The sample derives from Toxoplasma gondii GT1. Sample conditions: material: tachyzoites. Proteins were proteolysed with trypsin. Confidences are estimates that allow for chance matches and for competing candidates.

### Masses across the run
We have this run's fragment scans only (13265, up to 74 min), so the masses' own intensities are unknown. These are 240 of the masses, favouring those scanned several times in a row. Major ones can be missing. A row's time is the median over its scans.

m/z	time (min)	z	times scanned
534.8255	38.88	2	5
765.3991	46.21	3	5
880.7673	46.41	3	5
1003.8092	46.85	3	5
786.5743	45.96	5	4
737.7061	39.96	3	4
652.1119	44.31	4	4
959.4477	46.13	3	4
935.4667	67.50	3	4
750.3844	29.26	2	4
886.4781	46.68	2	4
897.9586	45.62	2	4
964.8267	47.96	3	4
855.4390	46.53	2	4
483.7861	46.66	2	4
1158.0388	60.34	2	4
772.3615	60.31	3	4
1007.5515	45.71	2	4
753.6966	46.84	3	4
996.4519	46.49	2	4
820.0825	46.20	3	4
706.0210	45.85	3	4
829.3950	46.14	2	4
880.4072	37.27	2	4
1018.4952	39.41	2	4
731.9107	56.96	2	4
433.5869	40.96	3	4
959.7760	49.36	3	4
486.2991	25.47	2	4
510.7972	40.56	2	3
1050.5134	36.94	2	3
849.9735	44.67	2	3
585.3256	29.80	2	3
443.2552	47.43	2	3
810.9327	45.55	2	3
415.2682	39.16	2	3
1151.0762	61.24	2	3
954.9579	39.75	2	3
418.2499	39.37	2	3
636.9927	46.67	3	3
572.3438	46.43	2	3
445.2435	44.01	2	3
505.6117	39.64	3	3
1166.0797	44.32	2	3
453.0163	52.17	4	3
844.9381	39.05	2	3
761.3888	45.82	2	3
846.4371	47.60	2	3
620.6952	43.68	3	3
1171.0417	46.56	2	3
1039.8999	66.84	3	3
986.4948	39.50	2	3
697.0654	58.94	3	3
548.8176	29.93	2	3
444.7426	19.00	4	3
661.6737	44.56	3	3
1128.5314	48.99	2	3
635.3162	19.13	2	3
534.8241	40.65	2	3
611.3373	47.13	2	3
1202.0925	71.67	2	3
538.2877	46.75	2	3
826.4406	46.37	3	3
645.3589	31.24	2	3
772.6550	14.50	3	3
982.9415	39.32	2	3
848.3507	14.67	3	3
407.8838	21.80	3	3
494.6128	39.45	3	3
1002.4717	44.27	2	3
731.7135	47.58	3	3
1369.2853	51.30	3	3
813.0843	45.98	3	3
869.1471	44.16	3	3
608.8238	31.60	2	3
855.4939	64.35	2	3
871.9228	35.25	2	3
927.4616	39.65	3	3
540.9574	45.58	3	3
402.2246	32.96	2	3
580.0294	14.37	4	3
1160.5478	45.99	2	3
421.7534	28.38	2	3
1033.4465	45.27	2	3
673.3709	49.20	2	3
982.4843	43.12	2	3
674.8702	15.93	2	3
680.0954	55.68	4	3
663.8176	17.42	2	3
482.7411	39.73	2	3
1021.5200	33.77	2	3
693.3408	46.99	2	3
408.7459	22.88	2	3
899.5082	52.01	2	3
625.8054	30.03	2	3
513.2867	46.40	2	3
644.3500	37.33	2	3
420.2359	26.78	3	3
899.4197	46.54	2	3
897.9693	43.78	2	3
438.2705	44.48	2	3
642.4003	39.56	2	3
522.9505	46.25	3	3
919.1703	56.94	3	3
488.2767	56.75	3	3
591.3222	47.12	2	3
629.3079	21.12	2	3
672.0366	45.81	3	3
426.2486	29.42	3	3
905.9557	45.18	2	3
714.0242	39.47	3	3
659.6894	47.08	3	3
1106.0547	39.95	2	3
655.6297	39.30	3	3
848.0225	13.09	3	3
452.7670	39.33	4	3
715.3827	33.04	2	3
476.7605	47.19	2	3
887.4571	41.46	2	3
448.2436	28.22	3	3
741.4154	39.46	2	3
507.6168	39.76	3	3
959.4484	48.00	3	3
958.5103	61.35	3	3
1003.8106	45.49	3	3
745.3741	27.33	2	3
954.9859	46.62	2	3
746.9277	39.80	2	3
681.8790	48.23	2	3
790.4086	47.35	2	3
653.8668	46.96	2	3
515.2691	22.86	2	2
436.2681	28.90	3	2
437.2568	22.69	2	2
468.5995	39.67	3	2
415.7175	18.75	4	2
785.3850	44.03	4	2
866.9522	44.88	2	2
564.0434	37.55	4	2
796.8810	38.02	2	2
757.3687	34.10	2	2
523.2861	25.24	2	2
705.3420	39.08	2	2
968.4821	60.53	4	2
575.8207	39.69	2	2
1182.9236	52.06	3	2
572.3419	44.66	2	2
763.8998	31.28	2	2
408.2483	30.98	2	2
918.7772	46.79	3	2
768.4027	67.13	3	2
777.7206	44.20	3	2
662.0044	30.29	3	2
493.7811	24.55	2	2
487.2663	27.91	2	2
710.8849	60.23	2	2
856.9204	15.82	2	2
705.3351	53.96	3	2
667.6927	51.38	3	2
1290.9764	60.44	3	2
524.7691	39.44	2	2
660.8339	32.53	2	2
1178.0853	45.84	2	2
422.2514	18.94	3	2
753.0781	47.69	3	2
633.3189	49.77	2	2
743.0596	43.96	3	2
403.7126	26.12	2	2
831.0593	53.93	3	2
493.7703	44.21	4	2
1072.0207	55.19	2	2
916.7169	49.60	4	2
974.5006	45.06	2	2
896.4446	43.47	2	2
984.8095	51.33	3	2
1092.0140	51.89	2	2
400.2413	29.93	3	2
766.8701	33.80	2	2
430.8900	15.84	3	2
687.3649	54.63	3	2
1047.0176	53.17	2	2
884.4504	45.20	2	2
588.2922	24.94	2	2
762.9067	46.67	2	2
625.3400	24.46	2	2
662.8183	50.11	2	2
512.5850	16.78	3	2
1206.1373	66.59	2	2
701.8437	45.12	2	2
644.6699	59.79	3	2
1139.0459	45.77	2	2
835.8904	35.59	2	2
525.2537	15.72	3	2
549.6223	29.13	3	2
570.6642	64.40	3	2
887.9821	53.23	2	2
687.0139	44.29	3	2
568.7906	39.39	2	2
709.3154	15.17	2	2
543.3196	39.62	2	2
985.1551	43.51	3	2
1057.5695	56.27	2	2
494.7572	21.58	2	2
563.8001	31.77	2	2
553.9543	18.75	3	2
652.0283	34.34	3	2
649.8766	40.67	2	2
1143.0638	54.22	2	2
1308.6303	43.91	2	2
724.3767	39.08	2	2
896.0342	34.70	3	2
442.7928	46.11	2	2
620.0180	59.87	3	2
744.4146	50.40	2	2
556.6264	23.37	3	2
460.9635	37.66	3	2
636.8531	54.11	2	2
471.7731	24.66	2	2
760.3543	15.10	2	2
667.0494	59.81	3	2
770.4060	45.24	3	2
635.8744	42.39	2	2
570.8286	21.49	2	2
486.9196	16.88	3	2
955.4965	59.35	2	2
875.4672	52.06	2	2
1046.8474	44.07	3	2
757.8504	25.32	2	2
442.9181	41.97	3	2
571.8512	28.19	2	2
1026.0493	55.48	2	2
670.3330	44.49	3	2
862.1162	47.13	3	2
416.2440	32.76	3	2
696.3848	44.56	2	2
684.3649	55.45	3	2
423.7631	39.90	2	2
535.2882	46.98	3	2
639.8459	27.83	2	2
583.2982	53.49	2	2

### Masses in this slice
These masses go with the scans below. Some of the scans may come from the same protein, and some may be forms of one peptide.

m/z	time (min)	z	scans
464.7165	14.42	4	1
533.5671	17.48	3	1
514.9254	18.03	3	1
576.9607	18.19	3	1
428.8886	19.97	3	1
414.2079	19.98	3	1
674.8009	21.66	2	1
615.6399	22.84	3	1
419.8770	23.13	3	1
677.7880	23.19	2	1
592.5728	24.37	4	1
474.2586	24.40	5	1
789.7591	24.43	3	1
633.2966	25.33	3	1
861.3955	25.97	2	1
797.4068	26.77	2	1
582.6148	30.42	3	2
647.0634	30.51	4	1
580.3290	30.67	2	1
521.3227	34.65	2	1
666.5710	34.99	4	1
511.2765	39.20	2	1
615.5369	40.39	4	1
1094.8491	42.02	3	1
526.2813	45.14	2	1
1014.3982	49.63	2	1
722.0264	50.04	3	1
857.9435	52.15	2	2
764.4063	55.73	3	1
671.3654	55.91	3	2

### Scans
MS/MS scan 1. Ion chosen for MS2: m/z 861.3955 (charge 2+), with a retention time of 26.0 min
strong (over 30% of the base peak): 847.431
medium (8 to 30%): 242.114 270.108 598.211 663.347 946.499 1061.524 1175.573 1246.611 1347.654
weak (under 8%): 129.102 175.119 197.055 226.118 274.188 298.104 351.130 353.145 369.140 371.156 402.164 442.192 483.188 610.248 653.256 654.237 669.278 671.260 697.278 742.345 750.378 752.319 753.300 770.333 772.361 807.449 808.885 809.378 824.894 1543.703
Explained peaks: -
Matches: no reliable match

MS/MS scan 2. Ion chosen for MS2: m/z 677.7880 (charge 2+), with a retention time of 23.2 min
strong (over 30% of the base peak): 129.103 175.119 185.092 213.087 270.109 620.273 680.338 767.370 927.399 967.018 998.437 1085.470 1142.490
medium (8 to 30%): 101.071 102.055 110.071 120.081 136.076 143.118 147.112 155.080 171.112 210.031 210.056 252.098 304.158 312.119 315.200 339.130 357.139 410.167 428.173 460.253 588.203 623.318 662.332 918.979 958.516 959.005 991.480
Explained peaks: 175.119 y1; 304.158 y2; 460.253 y4; 623.318 y5; 680.338 y6; 767.370 y7; 927.399 y8; 998.437 y9; 1085.470 y10; 1142.490 y11; 620.273 y12^2+; 213.087 b2; 270.109 b3; 357.139 b4; 428.173 b5; 588.203 b6; 662.332 y6-H2O; 252.098 b3-H2O; 339.130 b4-H2O; 410.167 b5-H2O; 185.092 a2; 155.080 internal PG; 102.055 Imm-E; 136.076 Imm-Y
Matches:
* DPGSAC(+57.02)SGYGVER - confident, 99%
Source protein: Beta'-coat protein (TGGT1_235020, S7UVW7)

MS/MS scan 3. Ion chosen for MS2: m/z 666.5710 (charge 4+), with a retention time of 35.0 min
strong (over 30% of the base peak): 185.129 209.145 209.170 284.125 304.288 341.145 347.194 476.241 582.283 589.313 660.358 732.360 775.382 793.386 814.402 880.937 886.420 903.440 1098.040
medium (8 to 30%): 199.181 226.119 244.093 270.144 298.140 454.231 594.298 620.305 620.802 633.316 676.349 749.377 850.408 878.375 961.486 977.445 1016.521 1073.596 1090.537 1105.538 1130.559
Explained peaks: 347.194 y3; 476.241 y4; 589.313 y5; 660.358 y6; 775.382 y7; 903.440 y8; 1016.521 y9; 1130.559 y10; 880.937 y15^2+; 633.316 y16^3+; 1098.040 y19^2+; 732.360 y19^3+; 886.420 y8-NH3; 185.129 internal AI; 226.119 internal GPA; 244.093 internal EN; 284.125 internal PAD; 298.140 internal PAE; 341.145 internal GPAD
Matches:
* AGGPADPAEHPEKFENLQDAIEAEK - probable, 90%
Source protein: Beta'-coat protein (TGGT1_235020, S7UVW7)

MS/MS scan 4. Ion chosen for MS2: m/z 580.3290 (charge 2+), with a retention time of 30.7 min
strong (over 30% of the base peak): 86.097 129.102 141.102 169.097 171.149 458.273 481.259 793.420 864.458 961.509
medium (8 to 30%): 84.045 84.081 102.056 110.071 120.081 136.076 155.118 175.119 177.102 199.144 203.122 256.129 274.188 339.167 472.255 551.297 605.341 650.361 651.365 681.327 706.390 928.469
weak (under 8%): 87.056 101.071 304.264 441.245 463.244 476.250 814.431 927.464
Explained peaks: 175.119 y1; 274.188 y2; 458.273 y4; 605.341 y5; 706.390 y6; 793.420 y7; 864.458 y8; 961.509 y9; 481.259 y9^2+; 199.144 b2; 441.245 y4-NH3; 472.255 y9-H2O^2+; 171.149 a2; 141.102 internal PA-CO; 169.097 internal PA; 256.129 internal PAS; 120.081 Imm-F
Matches:
* VVPASTFPSVR - confident, 99%
Source protein: Beta'-coat protein (TGGT1_235020, S7UVW7)

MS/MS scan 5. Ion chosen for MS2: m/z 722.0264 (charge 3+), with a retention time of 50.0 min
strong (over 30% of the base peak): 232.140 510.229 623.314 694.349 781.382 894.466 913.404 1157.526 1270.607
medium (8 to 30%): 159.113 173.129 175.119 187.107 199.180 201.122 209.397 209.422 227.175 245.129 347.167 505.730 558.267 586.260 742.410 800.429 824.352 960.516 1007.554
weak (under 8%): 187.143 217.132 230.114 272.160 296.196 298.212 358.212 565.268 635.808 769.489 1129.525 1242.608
Explained peaks: 175.119 y1; 232.140 y2; 347.167 y3; 510.229 y4; 623.314 y5; 694.349 y6; 781.382 y7; 894.466 y8; 1007.554 y9; 187.107 b2; 586.260 b5; 913.404 b8; 505.730 b9^2+; 1157.526 b10; 1270.607 b11; 635.808 b11^2+; 159.113 a2; 558.267 a5; 1129.525 a10; 1242.608 a11; 173.129 internal LS-CO; 199.180 internal LL-CO; 201.122 internal LS; 217.132 internal PF-CO; 227.175 internal LL; 245.129 internal PF; 272.160 internal LSA; 358.212 internal PFL
Matches:
* SVDFHPTEPFLLSALYDGR - confident, 99%
Source protein: Beta'-coat protein (TGGT1_235020, S7UVW7)

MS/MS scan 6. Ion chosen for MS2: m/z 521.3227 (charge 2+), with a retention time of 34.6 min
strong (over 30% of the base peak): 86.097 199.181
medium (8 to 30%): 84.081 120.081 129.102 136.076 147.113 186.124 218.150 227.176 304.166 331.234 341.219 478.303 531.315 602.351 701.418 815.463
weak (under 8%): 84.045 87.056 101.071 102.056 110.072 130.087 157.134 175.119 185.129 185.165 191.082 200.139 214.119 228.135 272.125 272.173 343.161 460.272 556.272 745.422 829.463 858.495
Explained peaks: 147.113 y1; 331.234 y3; 460.272 y4; 531.315 y5; 602.351 y6; 701.418 y7; 815.463 y8; 227.176 b2; 341.219 b3; 129.102 y1-H2O; 130.087 y1-NH3; 199.181 a2; 157.134 internal AL-CO; 185.129 internal AL; 186.124 internal NV-CO; 200.139 internal LN-CO; 214.119 internal NV; 228.135 internal LN; 272.125 internal AAE; 343.161 internal AAEA; 84.045 Imm-E-H2O; 84.081 Imm-K-NH3; 86.097 Imm-L/I; 87.056 Imm-N; 102.056 Imm-E
Matches:
* LLNVAAEALK - confident, 98%
Source protein: Beta'-coat protein (TGGT1_235020, S7UVW7)

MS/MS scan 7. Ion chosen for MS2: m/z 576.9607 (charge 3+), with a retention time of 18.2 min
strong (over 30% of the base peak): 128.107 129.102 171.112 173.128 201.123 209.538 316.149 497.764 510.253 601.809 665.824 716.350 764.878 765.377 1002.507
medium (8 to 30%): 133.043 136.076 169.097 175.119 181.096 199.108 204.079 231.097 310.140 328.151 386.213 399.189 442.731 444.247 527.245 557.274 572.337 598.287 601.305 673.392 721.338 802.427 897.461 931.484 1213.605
Explained peaks: 316.149 y3; 444.247 y4; 572.337 y5; 673.392 y6; 802.427 y7; 931.484 y8; 1002.507 y9; 601.305 y11^2+; 665.824 y12^2+; 716.350 y13^2+; 764.878 y14^2+; 201.123 b2; 557.274 y10-NH3^2+; 510.253 b5-H2O; 173.128 a2; 169.097 internal PA; 171.112 internal TP-CO; 181.096 internal TP-H2O; 199.108 internal TP; 231.097 internal TE; 310.140 internal PTE-H2O; 328.151 internal PTE; 399.189 internal PTEA; 527.245 internal PTEAQ; 765.377 y14^2+ iso1
Matches:
* VTPTEAQAEETKKPAE - confident, 99%
Source protein: S15 sporozoite-expressed protein (TGGT1_202390, S7WAF1)

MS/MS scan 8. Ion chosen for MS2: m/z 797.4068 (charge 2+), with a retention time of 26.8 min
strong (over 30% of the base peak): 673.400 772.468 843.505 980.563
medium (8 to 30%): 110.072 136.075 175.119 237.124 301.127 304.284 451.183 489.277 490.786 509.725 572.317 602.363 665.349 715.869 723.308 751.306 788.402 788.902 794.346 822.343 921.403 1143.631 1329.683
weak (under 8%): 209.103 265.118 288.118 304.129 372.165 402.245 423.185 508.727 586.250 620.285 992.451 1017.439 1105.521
Explained peaks: 175.119 y1; 402.245 y4; 489.277 y5; 602.363 y6; 673.400 y7; 772.468 y8; 843.505 y9; 980.563 y10; 490.786 y10^2+; 1143.631 y11; 572.317 y11^2+; 1329.683 y13; 665.349 y13^2+; 715.869 y14^2+; 265.118 b2; 451.183 b4; 751.306 b6; 822.343 b7; 921.403 b8; 992.451 b9; 304.129 b3-H2O; 237.124 a2; 423.185 a4; 723.308 a6; 794.346 a7; 788.402 parent-H2O^2+; 209.103 internal HA; 288.118 internal TGE; 301.127 internal YH; 372.165 internal YHA; 110.072 Imm-H; 136.075 Imm-Y; 788.902 parent-H2O^2+ iso1
Matches:
* YTGEYHAVAISGAVR - confident, 99%
Source protein: 40S ribosomal protein S21 (TGGT1_259240, S7WEL7)

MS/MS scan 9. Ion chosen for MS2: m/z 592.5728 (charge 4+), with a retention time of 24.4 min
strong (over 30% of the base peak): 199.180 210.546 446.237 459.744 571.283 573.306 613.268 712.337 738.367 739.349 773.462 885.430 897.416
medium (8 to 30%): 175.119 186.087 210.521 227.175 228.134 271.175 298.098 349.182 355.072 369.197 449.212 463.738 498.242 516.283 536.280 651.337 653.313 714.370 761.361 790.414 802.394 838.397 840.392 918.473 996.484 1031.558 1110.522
Explained peaks: 175.119 y1; 369.197 y3; 498.242 y4; 613.268 y5; 712.337 y6; 840.392 y7; 897.416 y8; 449.212 y8^2+; 996.484 y9; 1110.522 y10; 714.370 y20^3+; 227.175 b2; 199.180 a2; 228.134 internal GAV
Matches:
* LIPAKEHGAVQINVGQVDEHGR - probable, 90%
Source protein: 40S ribosomal protein S21 (TGGT1_259240, S7WEL7)

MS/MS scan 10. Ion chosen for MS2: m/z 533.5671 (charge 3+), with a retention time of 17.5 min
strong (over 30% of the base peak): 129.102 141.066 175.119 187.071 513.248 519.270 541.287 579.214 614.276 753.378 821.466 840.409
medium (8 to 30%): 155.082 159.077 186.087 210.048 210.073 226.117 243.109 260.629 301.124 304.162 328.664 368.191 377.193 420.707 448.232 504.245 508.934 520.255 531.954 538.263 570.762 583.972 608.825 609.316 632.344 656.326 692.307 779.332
Explained peaks: 175.119 y1; 448.232 y3; 519.270 y4; 656.326 y5; 328.664 y5^2+; 753.378 y6; 377.193 y6^2+; 840.409 y7; 420.707 y7^2+; 513.248 y9^2+; 570.762 y10^2+; 614.276 y11^2+; 187.071 b2; 368.191 y6-H2O^2+; 504.245 y9-H2O^2+; 159.077 a2; 186.087 internal GQ
Matches:
* ADGQSDGQSPHASWR - confident, 99%
Source protein: Beta'-coat protein (TGGT1_235020, S7UVW7)

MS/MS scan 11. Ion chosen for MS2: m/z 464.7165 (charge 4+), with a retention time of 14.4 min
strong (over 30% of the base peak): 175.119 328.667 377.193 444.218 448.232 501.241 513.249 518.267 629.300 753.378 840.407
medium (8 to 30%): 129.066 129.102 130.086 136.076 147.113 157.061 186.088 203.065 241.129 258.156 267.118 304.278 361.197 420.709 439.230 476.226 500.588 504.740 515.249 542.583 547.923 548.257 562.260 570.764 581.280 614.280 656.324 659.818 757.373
Compared with scan 10, the neutral mass is about 257.16 Da heavier. Shared peaks include scan 10's y5^2+, y6, y6^2+, y7, y7^2+, y9^2+, y10^2+ and y11^2+. Shifted by that mass: that scan's b2 to 444.218 (b4 here).
Explained peaks: 175.119 y1; 361.197 y2; 448.232 y3; 656.324 y5; 328.667 y5^2+; 753.378 y6; 377.193 y6^2+; 840.407 y7; 420.709 y7^2+; 513.249 y9^2+; 570.764 y10^2+; 614.280 y11^2+; 258.156 b2; 444.218 b4; 501.241 b5; 629.300 b6; 476.226 y8-NH3^2+; 504.740 y9-NH3^2+; 241.129 b2-NH3; 186.088 internal GQ; 203.065 internal SD
Matches:
* TRADGQSDGQSPHASWR - confident, 99%
Source protein: Beta'-coat protein (TGGT1_235020, S7UVW7)

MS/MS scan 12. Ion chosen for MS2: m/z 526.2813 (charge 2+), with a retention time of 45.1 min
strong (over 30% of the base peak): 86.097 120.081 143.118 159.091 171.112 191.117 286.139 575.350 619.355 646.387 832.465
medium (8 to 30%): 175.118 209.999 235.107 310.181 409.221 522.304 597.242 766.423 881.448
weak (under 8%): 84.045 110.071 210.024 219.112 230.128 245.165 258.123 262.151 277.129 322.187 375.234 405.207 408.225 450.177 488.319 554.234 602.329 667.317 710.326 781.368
Explained peaks: 175.118 y1; 322.187 y2; 409.221 y3; 522.304 y4; 619.355 y5; 310.181 y5^2+; 766.423 y6; 881.448 y7; 171.112 b2; 286.139 b3; 602.329 y5-NH3; 143.118 a2; 235.107 internal SF; 86.097 Imm-L/I; 120.081 Imm-F
Matches:
* GLDFPLSFR - confident, 99%
Source protein: Inhibitor of cysteine protease 2 (TGGT1_272660, A0A125YVP4)
Another precursor seems to contribute: AFWASLLSR [z=2] - 219.112 b2; 262.151 y2; 375.234 y3; 488.319 y4; 575.350 y5; 646.387 y6; 832.465 y7

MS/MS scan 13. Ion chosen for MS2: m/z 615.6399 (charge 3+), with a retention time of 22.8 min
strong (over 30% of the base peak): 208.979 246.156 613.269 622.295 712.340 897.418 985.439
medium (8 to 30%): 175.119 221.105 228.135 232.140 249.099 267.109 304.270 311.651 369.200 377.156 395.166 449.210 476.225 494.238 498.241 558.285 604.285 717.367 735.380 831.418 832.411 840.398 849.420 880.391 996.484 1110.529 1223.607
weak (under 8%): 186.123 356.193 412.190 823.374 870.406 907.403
Relative to scan 9, this peptide measures about 522.36 Da lighter. The peaks in common include that scan's y4, y5, y6, y7, y8, y8^2+, y9 and y10.
Explained peaks: 175.119 y1; 232.140 y2; 369.200 y3; 498.241 y4; 613.269 y5; 712.340 y6; 840.398 y7; 897.418 y8; 449.210 y8^2+; 996.484 y9; 1110.529 y10; 1223.607 y11; 267.109 b2; 395.166 b4; 494.238 b5; 622.295 b6; 311.651 b6^2+; 735.380 b7; 849.420 b8; 823.374 y7-NH3; 412.190 y7-NH3^2+; 880.391 y8-NH3; 249.099 b2-H2O; 377.156 b4-H2O; 476.225 b5-H2O; 604.285 b6-H2O; 717.367 b7-H2O; 831.418 b8-H2O; 558.285 b11-H2O^2+; 228.135 internal VQ; 356.193 internal QIN
Matches:
* EHGAVQINVGQVDEHGR - confident, 99%
Source protein: 40S ribosomal protein S21 (TGGT1_259240, S7WEL7)

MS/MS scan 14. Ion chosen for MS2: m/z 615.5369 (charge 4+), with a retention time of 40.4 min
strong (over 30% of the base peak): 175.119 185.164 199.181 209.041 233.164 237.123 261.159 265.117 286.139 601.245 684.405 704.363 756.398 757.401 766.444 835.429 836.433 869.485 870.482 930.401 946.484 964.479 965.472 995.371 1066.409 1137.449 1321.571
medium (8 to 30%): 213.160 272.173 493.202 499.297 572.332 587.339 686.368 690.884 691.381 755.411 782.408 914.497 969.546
Explained peaks: 175.119 y1; 601.245 y4; 995.371 y7; 1066.409 y8; 1137.449 y9; 1321.571 y11; 286.139 b3
Matches:
* LGDMALETGHLALAASC(+57.02)FHEC(+57.02)R - probable, 90%
Source protein: Beta'-coat protein (TGGT1_235020, S7UVW7)

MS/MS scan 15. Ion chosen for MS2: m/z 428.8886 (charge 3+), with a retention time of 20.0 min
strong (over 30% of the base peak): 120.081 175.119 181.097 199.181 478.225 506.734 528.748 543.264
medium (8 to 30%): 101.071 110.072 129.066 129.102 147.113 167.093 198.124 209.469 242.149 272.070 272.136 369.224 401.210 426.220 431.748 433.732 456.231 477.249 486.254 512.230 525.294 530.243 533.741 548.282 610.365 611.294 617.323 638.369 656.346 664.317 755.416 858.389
Explained peaks: 175.119 y1; 456.231 y4; 543.264 y5; 272.136 y5^2+; 656.346 y6; 755.416 y7; 530.243 b4; 433.732 y8-NH3^2+; 272.070 b2-NH3; 512.230 b4-H2O; 611.294 b5-H2O; 101.071 a1; 110.072 Imm-H
Matches:
* QC(+57.02)IQVLSGHSR - confident, 99%
Source protein: Beta'-coat protein (TGGT1_235020, S7UVW7)

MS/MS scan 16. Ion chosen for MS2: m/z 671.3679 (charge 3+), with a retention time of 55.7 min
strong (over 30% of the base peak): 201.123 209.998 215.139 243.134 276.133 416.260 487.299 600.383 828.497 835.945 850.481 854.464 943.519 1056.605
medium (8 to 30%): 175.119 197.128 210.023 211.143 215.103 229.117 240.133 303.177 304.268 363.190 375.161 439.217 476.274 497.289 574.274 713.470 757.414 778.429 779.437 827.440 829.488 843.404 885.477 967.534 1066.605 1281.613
Explained peaks: 175.119 y1; 303.177 y2; 416.260 y3; 487.299 y4; 600.383 y5; 713.470 y6; 828.497 y7; 943.519 y8; 1056.605 y9; 778.429 y13^2+; 835.945 y14^2+; 885.477 y15^2+; 243.134 b2; 827.440 y14-NH3^2+; 439.217 b4-H2O; 1281.613 b11-H2O; 215.139 a2; 201.123 internal DL-CO; 215.103 internal VD; 229.117 internal DL
Matches:
* ELVDLEEKLDDLLALQR - confident, 99%
Source protein: Transmembrane protein (TGGT1_241240, S7USD1)

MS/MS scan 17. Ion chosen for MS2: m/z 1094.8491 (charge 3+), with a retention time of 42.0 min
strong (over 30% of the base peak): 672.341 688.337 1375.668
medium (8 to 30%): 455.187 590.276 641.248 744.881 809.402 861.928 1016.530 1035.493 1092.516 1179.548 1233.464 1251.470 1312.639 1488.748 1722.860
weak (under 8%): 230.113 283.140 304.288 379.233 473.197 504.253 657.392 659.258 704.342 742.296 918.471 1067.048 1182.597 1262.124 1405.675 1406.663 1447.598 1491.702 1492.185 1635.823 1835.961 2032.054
Explained peaks: 504.253 y5; 672.341 y7; 809.402 y8; 1035.493 y10; 1092.516 y11; 1179.548 y12; 590.276 y12^2+; 1375.668 y14; 688.337 y14^2+; 1488.748 y15; 744.881 y15^2+; 1635.823 y16; 1722.860 y17; 861.928 y17^2+; 918.471 y18^2+; 2032.054 y20; 1016.530 y20^2+; 1067.048 y21^2+; 1262.124 y24^2+; 1312.639 y25^2+; 1405.675 y27^2+; 1491.702 y29^2+; 230.113 b3; 473.197 b6; 659.258 b8; 1251.470 b13; 1447.598 b15; 283.140 b4-H2O; 455.187 b6-H2O; 641.248 b8-H2O; 742.296 b9-H2O; 1233.464 b13-H2O; 657.392 internal PVISFL
Matches:
* AGTAGDGETC(+57.02)TETPVISFLPVSGPEHPAGGSQR - confident, 99%
Source protein: Inhibitor of cysteine protease 2 (TGGT1_272660, A0A125YVP4)

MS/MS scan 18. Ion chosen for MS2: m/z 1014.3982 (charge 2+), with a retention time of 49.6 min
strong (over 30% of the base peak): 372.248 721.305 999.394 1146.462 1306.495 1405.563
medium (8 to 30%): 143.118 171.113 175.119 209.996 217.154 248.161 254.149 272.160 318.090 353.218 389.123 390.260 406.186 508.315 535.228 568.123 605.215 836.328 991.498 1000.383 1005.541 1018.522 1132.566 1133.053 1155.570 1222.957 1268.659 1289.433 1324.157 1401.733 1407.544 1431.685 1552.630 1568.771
Explained peaks: 175.119 y1; 406.186 y3; 535.228 y4; 721.305 y5; 836.328 y6; 999.394 y7; 1146.462 y8; 1306.495 y9; 1405.563 y10; 1552.630 y11; 605.215 b6-H2O; 318.090 internal SDD
Matches:
* ASDDSFVC(+57.02)FYDWEAC(+57.02)R - confident, 99%
Source protein: Beta'-coat protein (TGGT1_235020, S7UVW7)

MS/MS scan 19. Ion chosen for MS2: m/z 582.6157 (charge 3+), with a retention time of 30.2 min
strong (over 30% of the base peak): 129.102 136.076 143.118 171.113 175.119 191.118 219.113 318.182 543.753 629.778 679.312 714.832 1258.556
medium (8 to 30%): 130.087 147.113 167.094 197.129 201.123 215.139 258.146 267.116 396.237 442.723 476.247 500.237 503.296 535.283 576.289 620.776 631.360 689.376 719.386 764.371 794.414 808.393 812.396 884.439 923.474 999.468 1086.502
Explained peaks: 147.113 y1; 318.182 y4; 476.247 y6; 714.832 b15^2+; 129.102 y1-H2O; 130.087 y1-NH3
Matches:
* RNGQAEGSGGREAASGGGK - unlikely, 35%

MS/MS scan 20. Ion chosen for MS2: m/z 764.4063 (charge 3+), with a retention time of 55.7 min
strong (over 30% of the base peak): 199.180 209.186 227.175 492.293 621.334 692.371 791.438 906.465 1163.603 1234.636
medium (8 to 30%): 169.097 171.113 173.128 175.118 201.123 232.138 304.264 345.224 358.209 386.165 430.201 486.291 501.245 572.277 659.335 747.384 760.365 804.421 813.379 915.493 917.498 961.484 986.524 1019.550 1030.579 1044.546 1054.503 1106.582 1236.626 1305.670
Explained peaks: 175.118 y1; 232.138 y2; 345.224 y3; 492.293 y4; 621.334 y5; 692.371 y6; 791.438 y7; 906.465 y8; 1019.550 y9; 1106.582 y10; 1163.603 y11; 1234.636 y12; 1305.670 y13; 227.175 b2; 486.291 b5; 915.493 b9; 986.524 b10; 199.180 a2; 169.097 internal PA; 171.113 internal VA; 173.128 internal SI-CO; 201.123 internal SI; 501.245 internal PAFNA
Matches:
* LITASPAFNAAAGSIDVAEFLGR - confident, 99%
Source protein: Serine/threonine-protein phosphatase (TGGT1_251850, S7V0E9)

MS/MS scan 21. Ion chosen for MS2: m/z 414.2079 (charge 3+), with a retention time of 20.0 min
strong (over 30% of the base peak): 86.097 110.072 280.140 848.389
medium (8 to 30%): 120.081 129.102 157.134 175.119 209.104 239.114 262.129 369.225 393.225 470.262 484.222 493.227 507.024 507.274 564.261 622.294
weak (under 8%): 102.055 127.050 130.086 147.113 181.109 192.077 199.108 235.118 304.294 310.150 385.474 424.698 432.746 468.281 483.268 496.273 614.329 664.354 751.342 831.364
Explained peaks: 175.119 y1; 622.294 y5; 751.342 y6; 493.227 y8^2+; 564.261 y10^2+; 393.225 b4; 848.389 b8; 424.698 b8^2+; 484.222 y8-H2O^2+; 831.364 b8-NH3; 157.134 a2; 181.109 internal AH-CO; 209.104 internal AH; 235.118 internal HP; 280.140 internal AAH; 86.097 Imm-L/I; 102.055 Imm-E; 110.072 Imm-H; 120.081 Imm-F
Matches:
* IAAHPENDFAR - confident, 99%
Source protein: Beta'-coat protein (TGGT1_235020, S7UVW7)

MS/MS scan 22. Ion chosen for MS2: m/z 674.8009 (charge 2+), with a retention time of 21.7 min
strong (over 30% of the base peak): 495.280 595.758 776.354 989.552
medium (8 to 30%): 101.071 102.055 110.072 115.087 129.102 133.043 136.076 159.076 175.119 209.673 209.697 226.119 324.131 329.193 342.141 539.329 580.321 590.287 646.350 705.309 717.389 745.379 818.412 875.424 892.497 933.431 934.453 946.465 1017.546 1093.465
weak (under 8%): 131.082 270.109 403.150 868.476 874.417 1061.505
Explained peaks: 175.119 y1; 590.287 y5; 705.309 y6; 776.354 y7; 875.424 y8; 946.465 y9; 1061.505 y10; 595.758 y11^2+; 159.076 b2; 403.150 b4; 270.109 b3-H2O; 131.082 a2; 102.055 Imm-E
Matches:
* ASEDAVADATNER - confident, 99%
Source protein: Actin-related protein ARP4A (TGGT1_253040, S7UME3)

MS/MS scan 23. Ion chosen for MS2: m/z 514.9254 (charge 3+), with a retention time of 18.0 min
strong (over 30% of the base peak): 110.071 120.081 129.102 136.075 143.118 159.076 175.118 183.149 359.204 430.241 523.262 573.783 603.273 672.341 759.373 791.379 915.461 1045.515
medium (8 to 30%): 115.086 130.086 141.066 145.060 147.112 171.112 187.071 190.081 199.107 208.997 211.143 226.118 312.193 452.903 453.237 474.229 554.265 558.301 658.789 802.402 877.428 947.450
Explained peaks: 147.112 y1; 877.428 y7; 1045.515 y9; 523.262 y9^2+; 573.783 y10^2+; 452.903 y12^3+; 187.071 b2; 129.102 y1-H2O; 130.086 y1-NH3; 159.076 a2; 312.193 internal PLT; 453.237 y12^3+ iso1
Matches:
* DAPLTPASEQKEEK - probable, 90%
Source protein: Inhibitor of cysteine protease 2 (TGGT1_272660, A0A125YVP4)

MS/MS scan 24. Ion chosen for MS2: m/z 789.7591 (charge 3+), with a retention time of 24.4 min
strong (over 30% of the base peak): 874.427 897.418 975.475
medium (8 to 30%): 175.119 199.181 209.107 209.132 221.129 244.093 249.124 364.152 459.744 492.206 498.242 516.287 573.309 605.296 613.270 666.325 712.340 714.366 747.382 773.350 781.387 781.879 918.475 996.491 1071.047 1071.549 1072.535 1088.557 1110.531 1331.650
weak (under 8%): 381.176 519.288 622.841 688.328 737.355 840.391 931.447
Same neutral mass as scan 9, in a different charge state and at about the same time. Recurring here: scan 9's y4, y5, y6, y7, y8, y9, y10 and y20^3+.
Explained peaks: 175.119 y1; 498.242 y4; 613.270 y5; 712.340 y6; 840.391 y7; 897.418 y8; 996.491 y9; 1110.531 y10; 1071.047 y20^2+; 714.366 y20^3+; 781.387 y15-NH3^2+; 1088.557 b21-NH3^2+; 199.181 a2; 1071.549 y20^2+ iso1
Matches:
* LIPAKEHGAVQINVGQVDEHGR - probable, 90%
Source protein: 40S ribosomal protein S21 (TGGT1_259240, S7WEL7)

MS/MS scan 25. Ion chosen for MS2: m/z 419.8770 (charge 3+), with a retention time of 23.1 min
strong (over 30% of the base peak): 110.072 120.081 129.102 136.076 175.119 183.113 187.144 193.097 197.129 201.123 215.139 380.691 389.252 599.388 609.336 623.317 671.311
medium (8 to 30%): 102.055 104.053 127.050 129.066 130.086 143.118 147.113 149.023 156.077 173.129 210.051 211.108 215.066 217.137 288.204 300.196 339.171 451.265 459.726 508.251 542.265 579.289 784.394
Explained peaks: 175.119 y1; 288.204 y2; 451.265 y3; 623.317 y5; 380.691 y6^2+; 459.726 y8^2+; 508.251 y9^2+; 339.171 y9^3+; 542.265 b10^2+; 102.055 a1; 215.139 a2; 110.072 Imm-H; 136.076 Imm-Y
Matches:
* EIPSAHGDYIR - confident, 99%
Source protein: Beta'-coat protein (TGGT1_235020, S7UVW7)

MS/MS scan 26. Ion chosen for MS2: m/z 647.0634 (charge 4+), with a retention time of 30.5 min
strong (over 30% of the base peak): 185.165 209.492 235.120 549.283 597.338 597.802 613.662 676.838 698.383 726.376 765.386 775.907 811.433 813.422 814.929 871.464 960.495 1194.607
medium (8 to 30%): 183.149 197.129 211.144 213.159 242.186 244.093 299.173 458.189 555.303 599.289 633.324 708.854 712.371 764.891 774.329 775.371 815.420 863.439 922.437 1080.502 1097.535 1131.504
Explained peaks: 599.289 y5; 712.371 y6; 813.422 y7; 960.495 y8; 1097.535 y9; 549.283 y9^2+; 1194.607 y10; 597.802 y10^2+; 633.324 y11^2+; 676.838 y12^2+; 726.376 y13^2+; 775.907 y14^2+; 811.433 y15^2+; 775.371 y23^3+; 1080.502 y9-NH3; 244.093 b3-H2O; 235.120 internal PH; 458.189 internal PSASD
Matches:
* SSSPSASDSSAAVVSAPHFTLTGHER - probable, 90%
Source protein: Beta'-coat protein (TGGT1_235020, S7UVW7)

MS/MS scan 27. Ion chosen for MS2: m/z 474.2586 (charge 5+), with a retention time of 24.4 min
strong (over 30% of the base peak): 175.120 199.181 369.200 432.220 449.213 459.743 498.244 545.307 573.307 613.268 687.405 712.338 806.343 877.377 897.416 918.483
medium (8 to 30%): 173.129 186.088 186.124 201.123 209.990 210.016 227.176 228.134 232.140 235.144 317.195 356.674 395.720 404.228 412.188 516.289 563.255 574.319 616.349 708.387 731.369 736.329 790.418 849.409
Same neutral mass as scan 24, at another charge and at about the same time. The peaks in common include scan 24's y1, y4, y5, y6 and y8.
Explained peaks: 175.120 y1; 232.140 y2; 369.200 y3; 498.244 y4; 613.268 y5; 712.338 y6; 356.674 y6^2+; 897.416 y8; 449.213 y8^2+; 227.176 b2; 412.188 y7-NH3^2+; 199.181 a2; 228.134 internal GAV
Matches:
* LIPAKEHGAVQINVGQVDEHGR - probable, 90%
Source protein: 40S ribosomal protein S21 (TGGT1_259240, S7WEL7)

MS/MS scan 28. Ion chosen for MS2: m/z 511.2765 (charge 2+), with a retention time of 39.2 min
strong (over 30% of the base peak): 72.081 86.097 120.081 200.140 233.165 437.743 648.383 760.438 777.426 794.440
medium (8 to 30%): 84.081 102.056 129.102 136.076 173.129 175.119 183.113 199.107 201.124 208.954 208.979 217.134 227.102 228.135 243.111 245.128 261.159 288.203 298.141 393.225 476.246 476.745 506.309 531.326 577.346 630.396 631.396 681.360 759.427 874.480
Explained peaks: 175.119 y1; 393.225 y3; 506.309 y4; 577.346 y5; 648.383 y6; 777.426 y7; 874.480 y8; 437.743 y8^2+; 245.128 b2; 217.134 a2; 199.107 internal PE-CO; 227.102 internal PE; 233.165 internal LF-CO; 261.159 internal LF; 298.141 internal PEA; 86.097 Imm-L/I; 102.056 Imm-E; 120.081 Imm-F
Matches:
* FPEAALFAR - confident, 99%
Source protein: Beta'-coat protein (TGGT1_235020, S7UVW7)

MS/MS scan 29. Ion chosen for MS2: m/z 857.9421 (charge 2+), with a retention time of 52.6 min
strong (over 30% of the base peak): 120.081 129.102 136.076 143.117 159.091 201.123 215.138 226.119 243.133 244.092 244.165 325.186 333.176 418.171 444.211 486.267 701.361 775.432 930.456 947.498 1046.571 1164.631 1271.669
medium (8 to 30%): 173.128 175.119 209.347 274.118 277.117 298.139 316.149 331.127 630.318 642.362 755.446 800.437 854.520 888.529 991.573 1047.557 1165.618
Explained peaks: 418.171 y3; 630.318 y5; 701.361 y6; 800.437 y7; 947.498 y8; 1046.571 y9; 1271.669 y11; 201.123 b2; 316.149 b3; 444.211 b4; 298.139 b3-H2O; 173.128 a2; 325.186 internal PQV; 331.127 internal SDQ; 642.362 internal PQVFVA; 120.081 Imm-F
Matches:
* LSDQPQVFVALVHFD - confident, 99%
Source protein: Inhibitor of cysteine protease 2 (TGGT1_272660, A0A125YVP4)

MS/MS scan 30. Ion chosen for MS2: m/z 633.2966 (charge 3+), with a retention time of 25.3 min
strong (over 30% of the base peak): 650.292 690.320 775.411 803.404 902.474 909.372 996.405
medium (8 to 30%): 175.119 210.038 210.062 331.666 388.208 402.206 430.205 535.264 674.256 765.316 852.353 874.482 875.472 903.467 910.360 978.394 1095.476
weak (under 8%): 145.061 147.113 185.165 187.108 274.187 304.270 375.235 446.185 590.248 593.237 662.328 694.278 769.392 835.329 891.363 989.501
Explained peaks: 175.119 y1; 274.187 y2; 375.235 y3; 535.264 y4; 650.292 y5; 765.316 y6; 852.353 y7; 909.372 y8; 996.405 y9; 1095.476 y10; 145.061 b2; 430.205 b4; 690.320 b6; 803.404 b7; 402.206 b7^2+; 902.474 b8; 989.501 b9; 835.329 y7-NH3; 891.363 y8-H2O; 446.185 y8-H2O^2+; 978.394 y9-H2O; 662.328 a6; 775.411 a7; 874.482 a8; 187.108 internal VS
Matches:
* SGERPYLVSGSDDC(+57.02)TVR - confident, 99%
Source protein: Beta'-coat protein (TGGT1_235020, S7UVW7)

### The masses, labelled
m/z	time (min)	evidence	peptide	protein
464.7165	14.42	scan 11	TRADGQSDGQSPHASWR	Beta'-coat protein (S7UVW7)
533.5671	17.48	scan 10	ADGQSDGQSPHASWR	Beta'-coat protein (S7UVW7)
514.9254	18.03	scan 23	DAPLTPASEQKEEK	Inhibitor of cysteine protease 2 (A0A125YVP4)
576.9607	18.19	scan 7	VTPTEAQAEETKKPAE	S15 sporozoite-expressed protein (S7WAF1)
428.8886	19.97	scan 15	QC(+57.02)IQVLSGHSR	Beta'-coat protein (S7UVW7)
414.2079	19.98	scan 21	IAAHPENDFAR	Beta'-coat protein (S7UVW7)
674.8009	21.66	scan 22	ASEDAVADATNER	Actin-related protein ARP4A (S7UME3)
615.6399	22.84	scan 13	EHGAVQINVGQVDEHGR	40S ribosomal protein S21 (S7WEL7)
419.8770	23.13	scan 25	EIPSAHGDYIR	Beta'-coat protein (S7UVW7)
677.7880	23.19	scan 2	DPGSAC(+57.02)SGYGVER	Beta'-coat protein (S7UVW7)
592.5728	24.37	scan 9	LIPAKEHGAVQINVGQVDEHGR	40S ribosomal protein S21 (S7WEL7)
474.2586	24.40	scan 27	LIPAKEHGAVQINVGQVDEHGR	40S ribosomal protein S21 (S7WEL7)
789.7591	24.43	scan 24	LIPAKEHGAVQINVGQVDEHGR	40S ribosomal protein S21 (S7WEL7)
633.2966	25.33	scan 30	SGERPYLVSGSDDC(+57.02)TVR	Beta'-coat protein (S7UVW7)
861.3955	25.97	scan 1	unassigned	-
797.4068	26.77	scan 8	YTGEYHAVAISGAVR	40S ribosomal protein S21 (S7WEL7)
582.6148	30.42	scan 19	RNGQAEGSGGREAASGGGK (only a guess)	-
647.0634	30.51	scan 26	SSSPSASDSSAAVVSAPHFTLTGHER	Beta'-coat protein (S7UVW7)
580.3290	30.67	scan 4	VVPASTFPSVR	Beta'-coat protein (S7UVW7)
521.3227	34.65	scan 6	LLNVAAEALK	Beta'-coat protein (S7UVW7)
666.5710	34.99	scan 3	AGGPADPAEHPEKFENLQDAIEAEK	Beta'-coat protein (S7UVW7)
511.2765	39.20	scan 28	FPEAALFAR	Beta'-coat protein (S7UVW7)
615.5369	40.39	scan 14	LGDMALETGHLALAASC(+57.02)FHEC(+57.02)R	Beta'-coat protein (S7UVW7)
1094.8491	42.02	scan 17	AGTAGDGETC(+57.02)TETPVISFLPVSGPEHPAGGSQR	Inhibitor of cysteine protease 2 (A0A125YVP4)
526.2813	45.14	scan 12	GLDFPLSFR	Inhibitor of cysteine protease 2 (A0A125YVP4)
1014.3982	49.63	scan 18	ASDDSFVC(+57.02)FYDWEAC(+57.02)R	Beta'-coat protein (S7UVW7)
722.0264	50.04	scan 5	SVDFHPTEPFLLSALYDGR	Beta'-coat protein (S7UVW7)
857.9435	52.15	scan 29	LSDQPQVFVALVHFD	Inhibitor of cysteine protease 2 (A0A125YVP4)
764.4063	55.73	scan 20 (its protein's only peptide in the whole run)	LITASPAFNAAAGSIDVAEFLGR	Serine/threonine-protein phosphatase (S7V0E9) (rests on one peptide)
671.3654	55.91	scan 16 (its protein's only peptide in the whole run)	ELVDLEEKLDDLLALQR	Transmembrane protein (S7USD1) (rests on one peptide)

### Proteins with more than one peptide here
- Scans 2, 3, 4, 5, 6, 10, 11, 14, 15, 18, 21, 25, 26, 28 and 30: 15 peptides of Beta'-coat protein (TGGT1_235020, S7UVW7). These scans cover residues 20-38, 94-104, 177-202, 212-228, 236-246, 490-505, 735-756, 774-783, 813-821, 865-889, 898-908, 1139-1155 and 1167-1190 of its 1256 residues.
- Scans 8, 9, 13, 24 and 27: 3 peptides of 40S ribosomal protein S21 (TGGT1_259240, S7WEL7). These scans cover residues 23-59 of its 82 residues.
- Scans 12, 17, 23 and 29: 4 peptides of Inhibitor of cysteine protease 2 (TGGT1_272660, A0A125YVP4). These scans cover residues 36-68, 120-128, 142-155 and 244-258 of its 258 residues.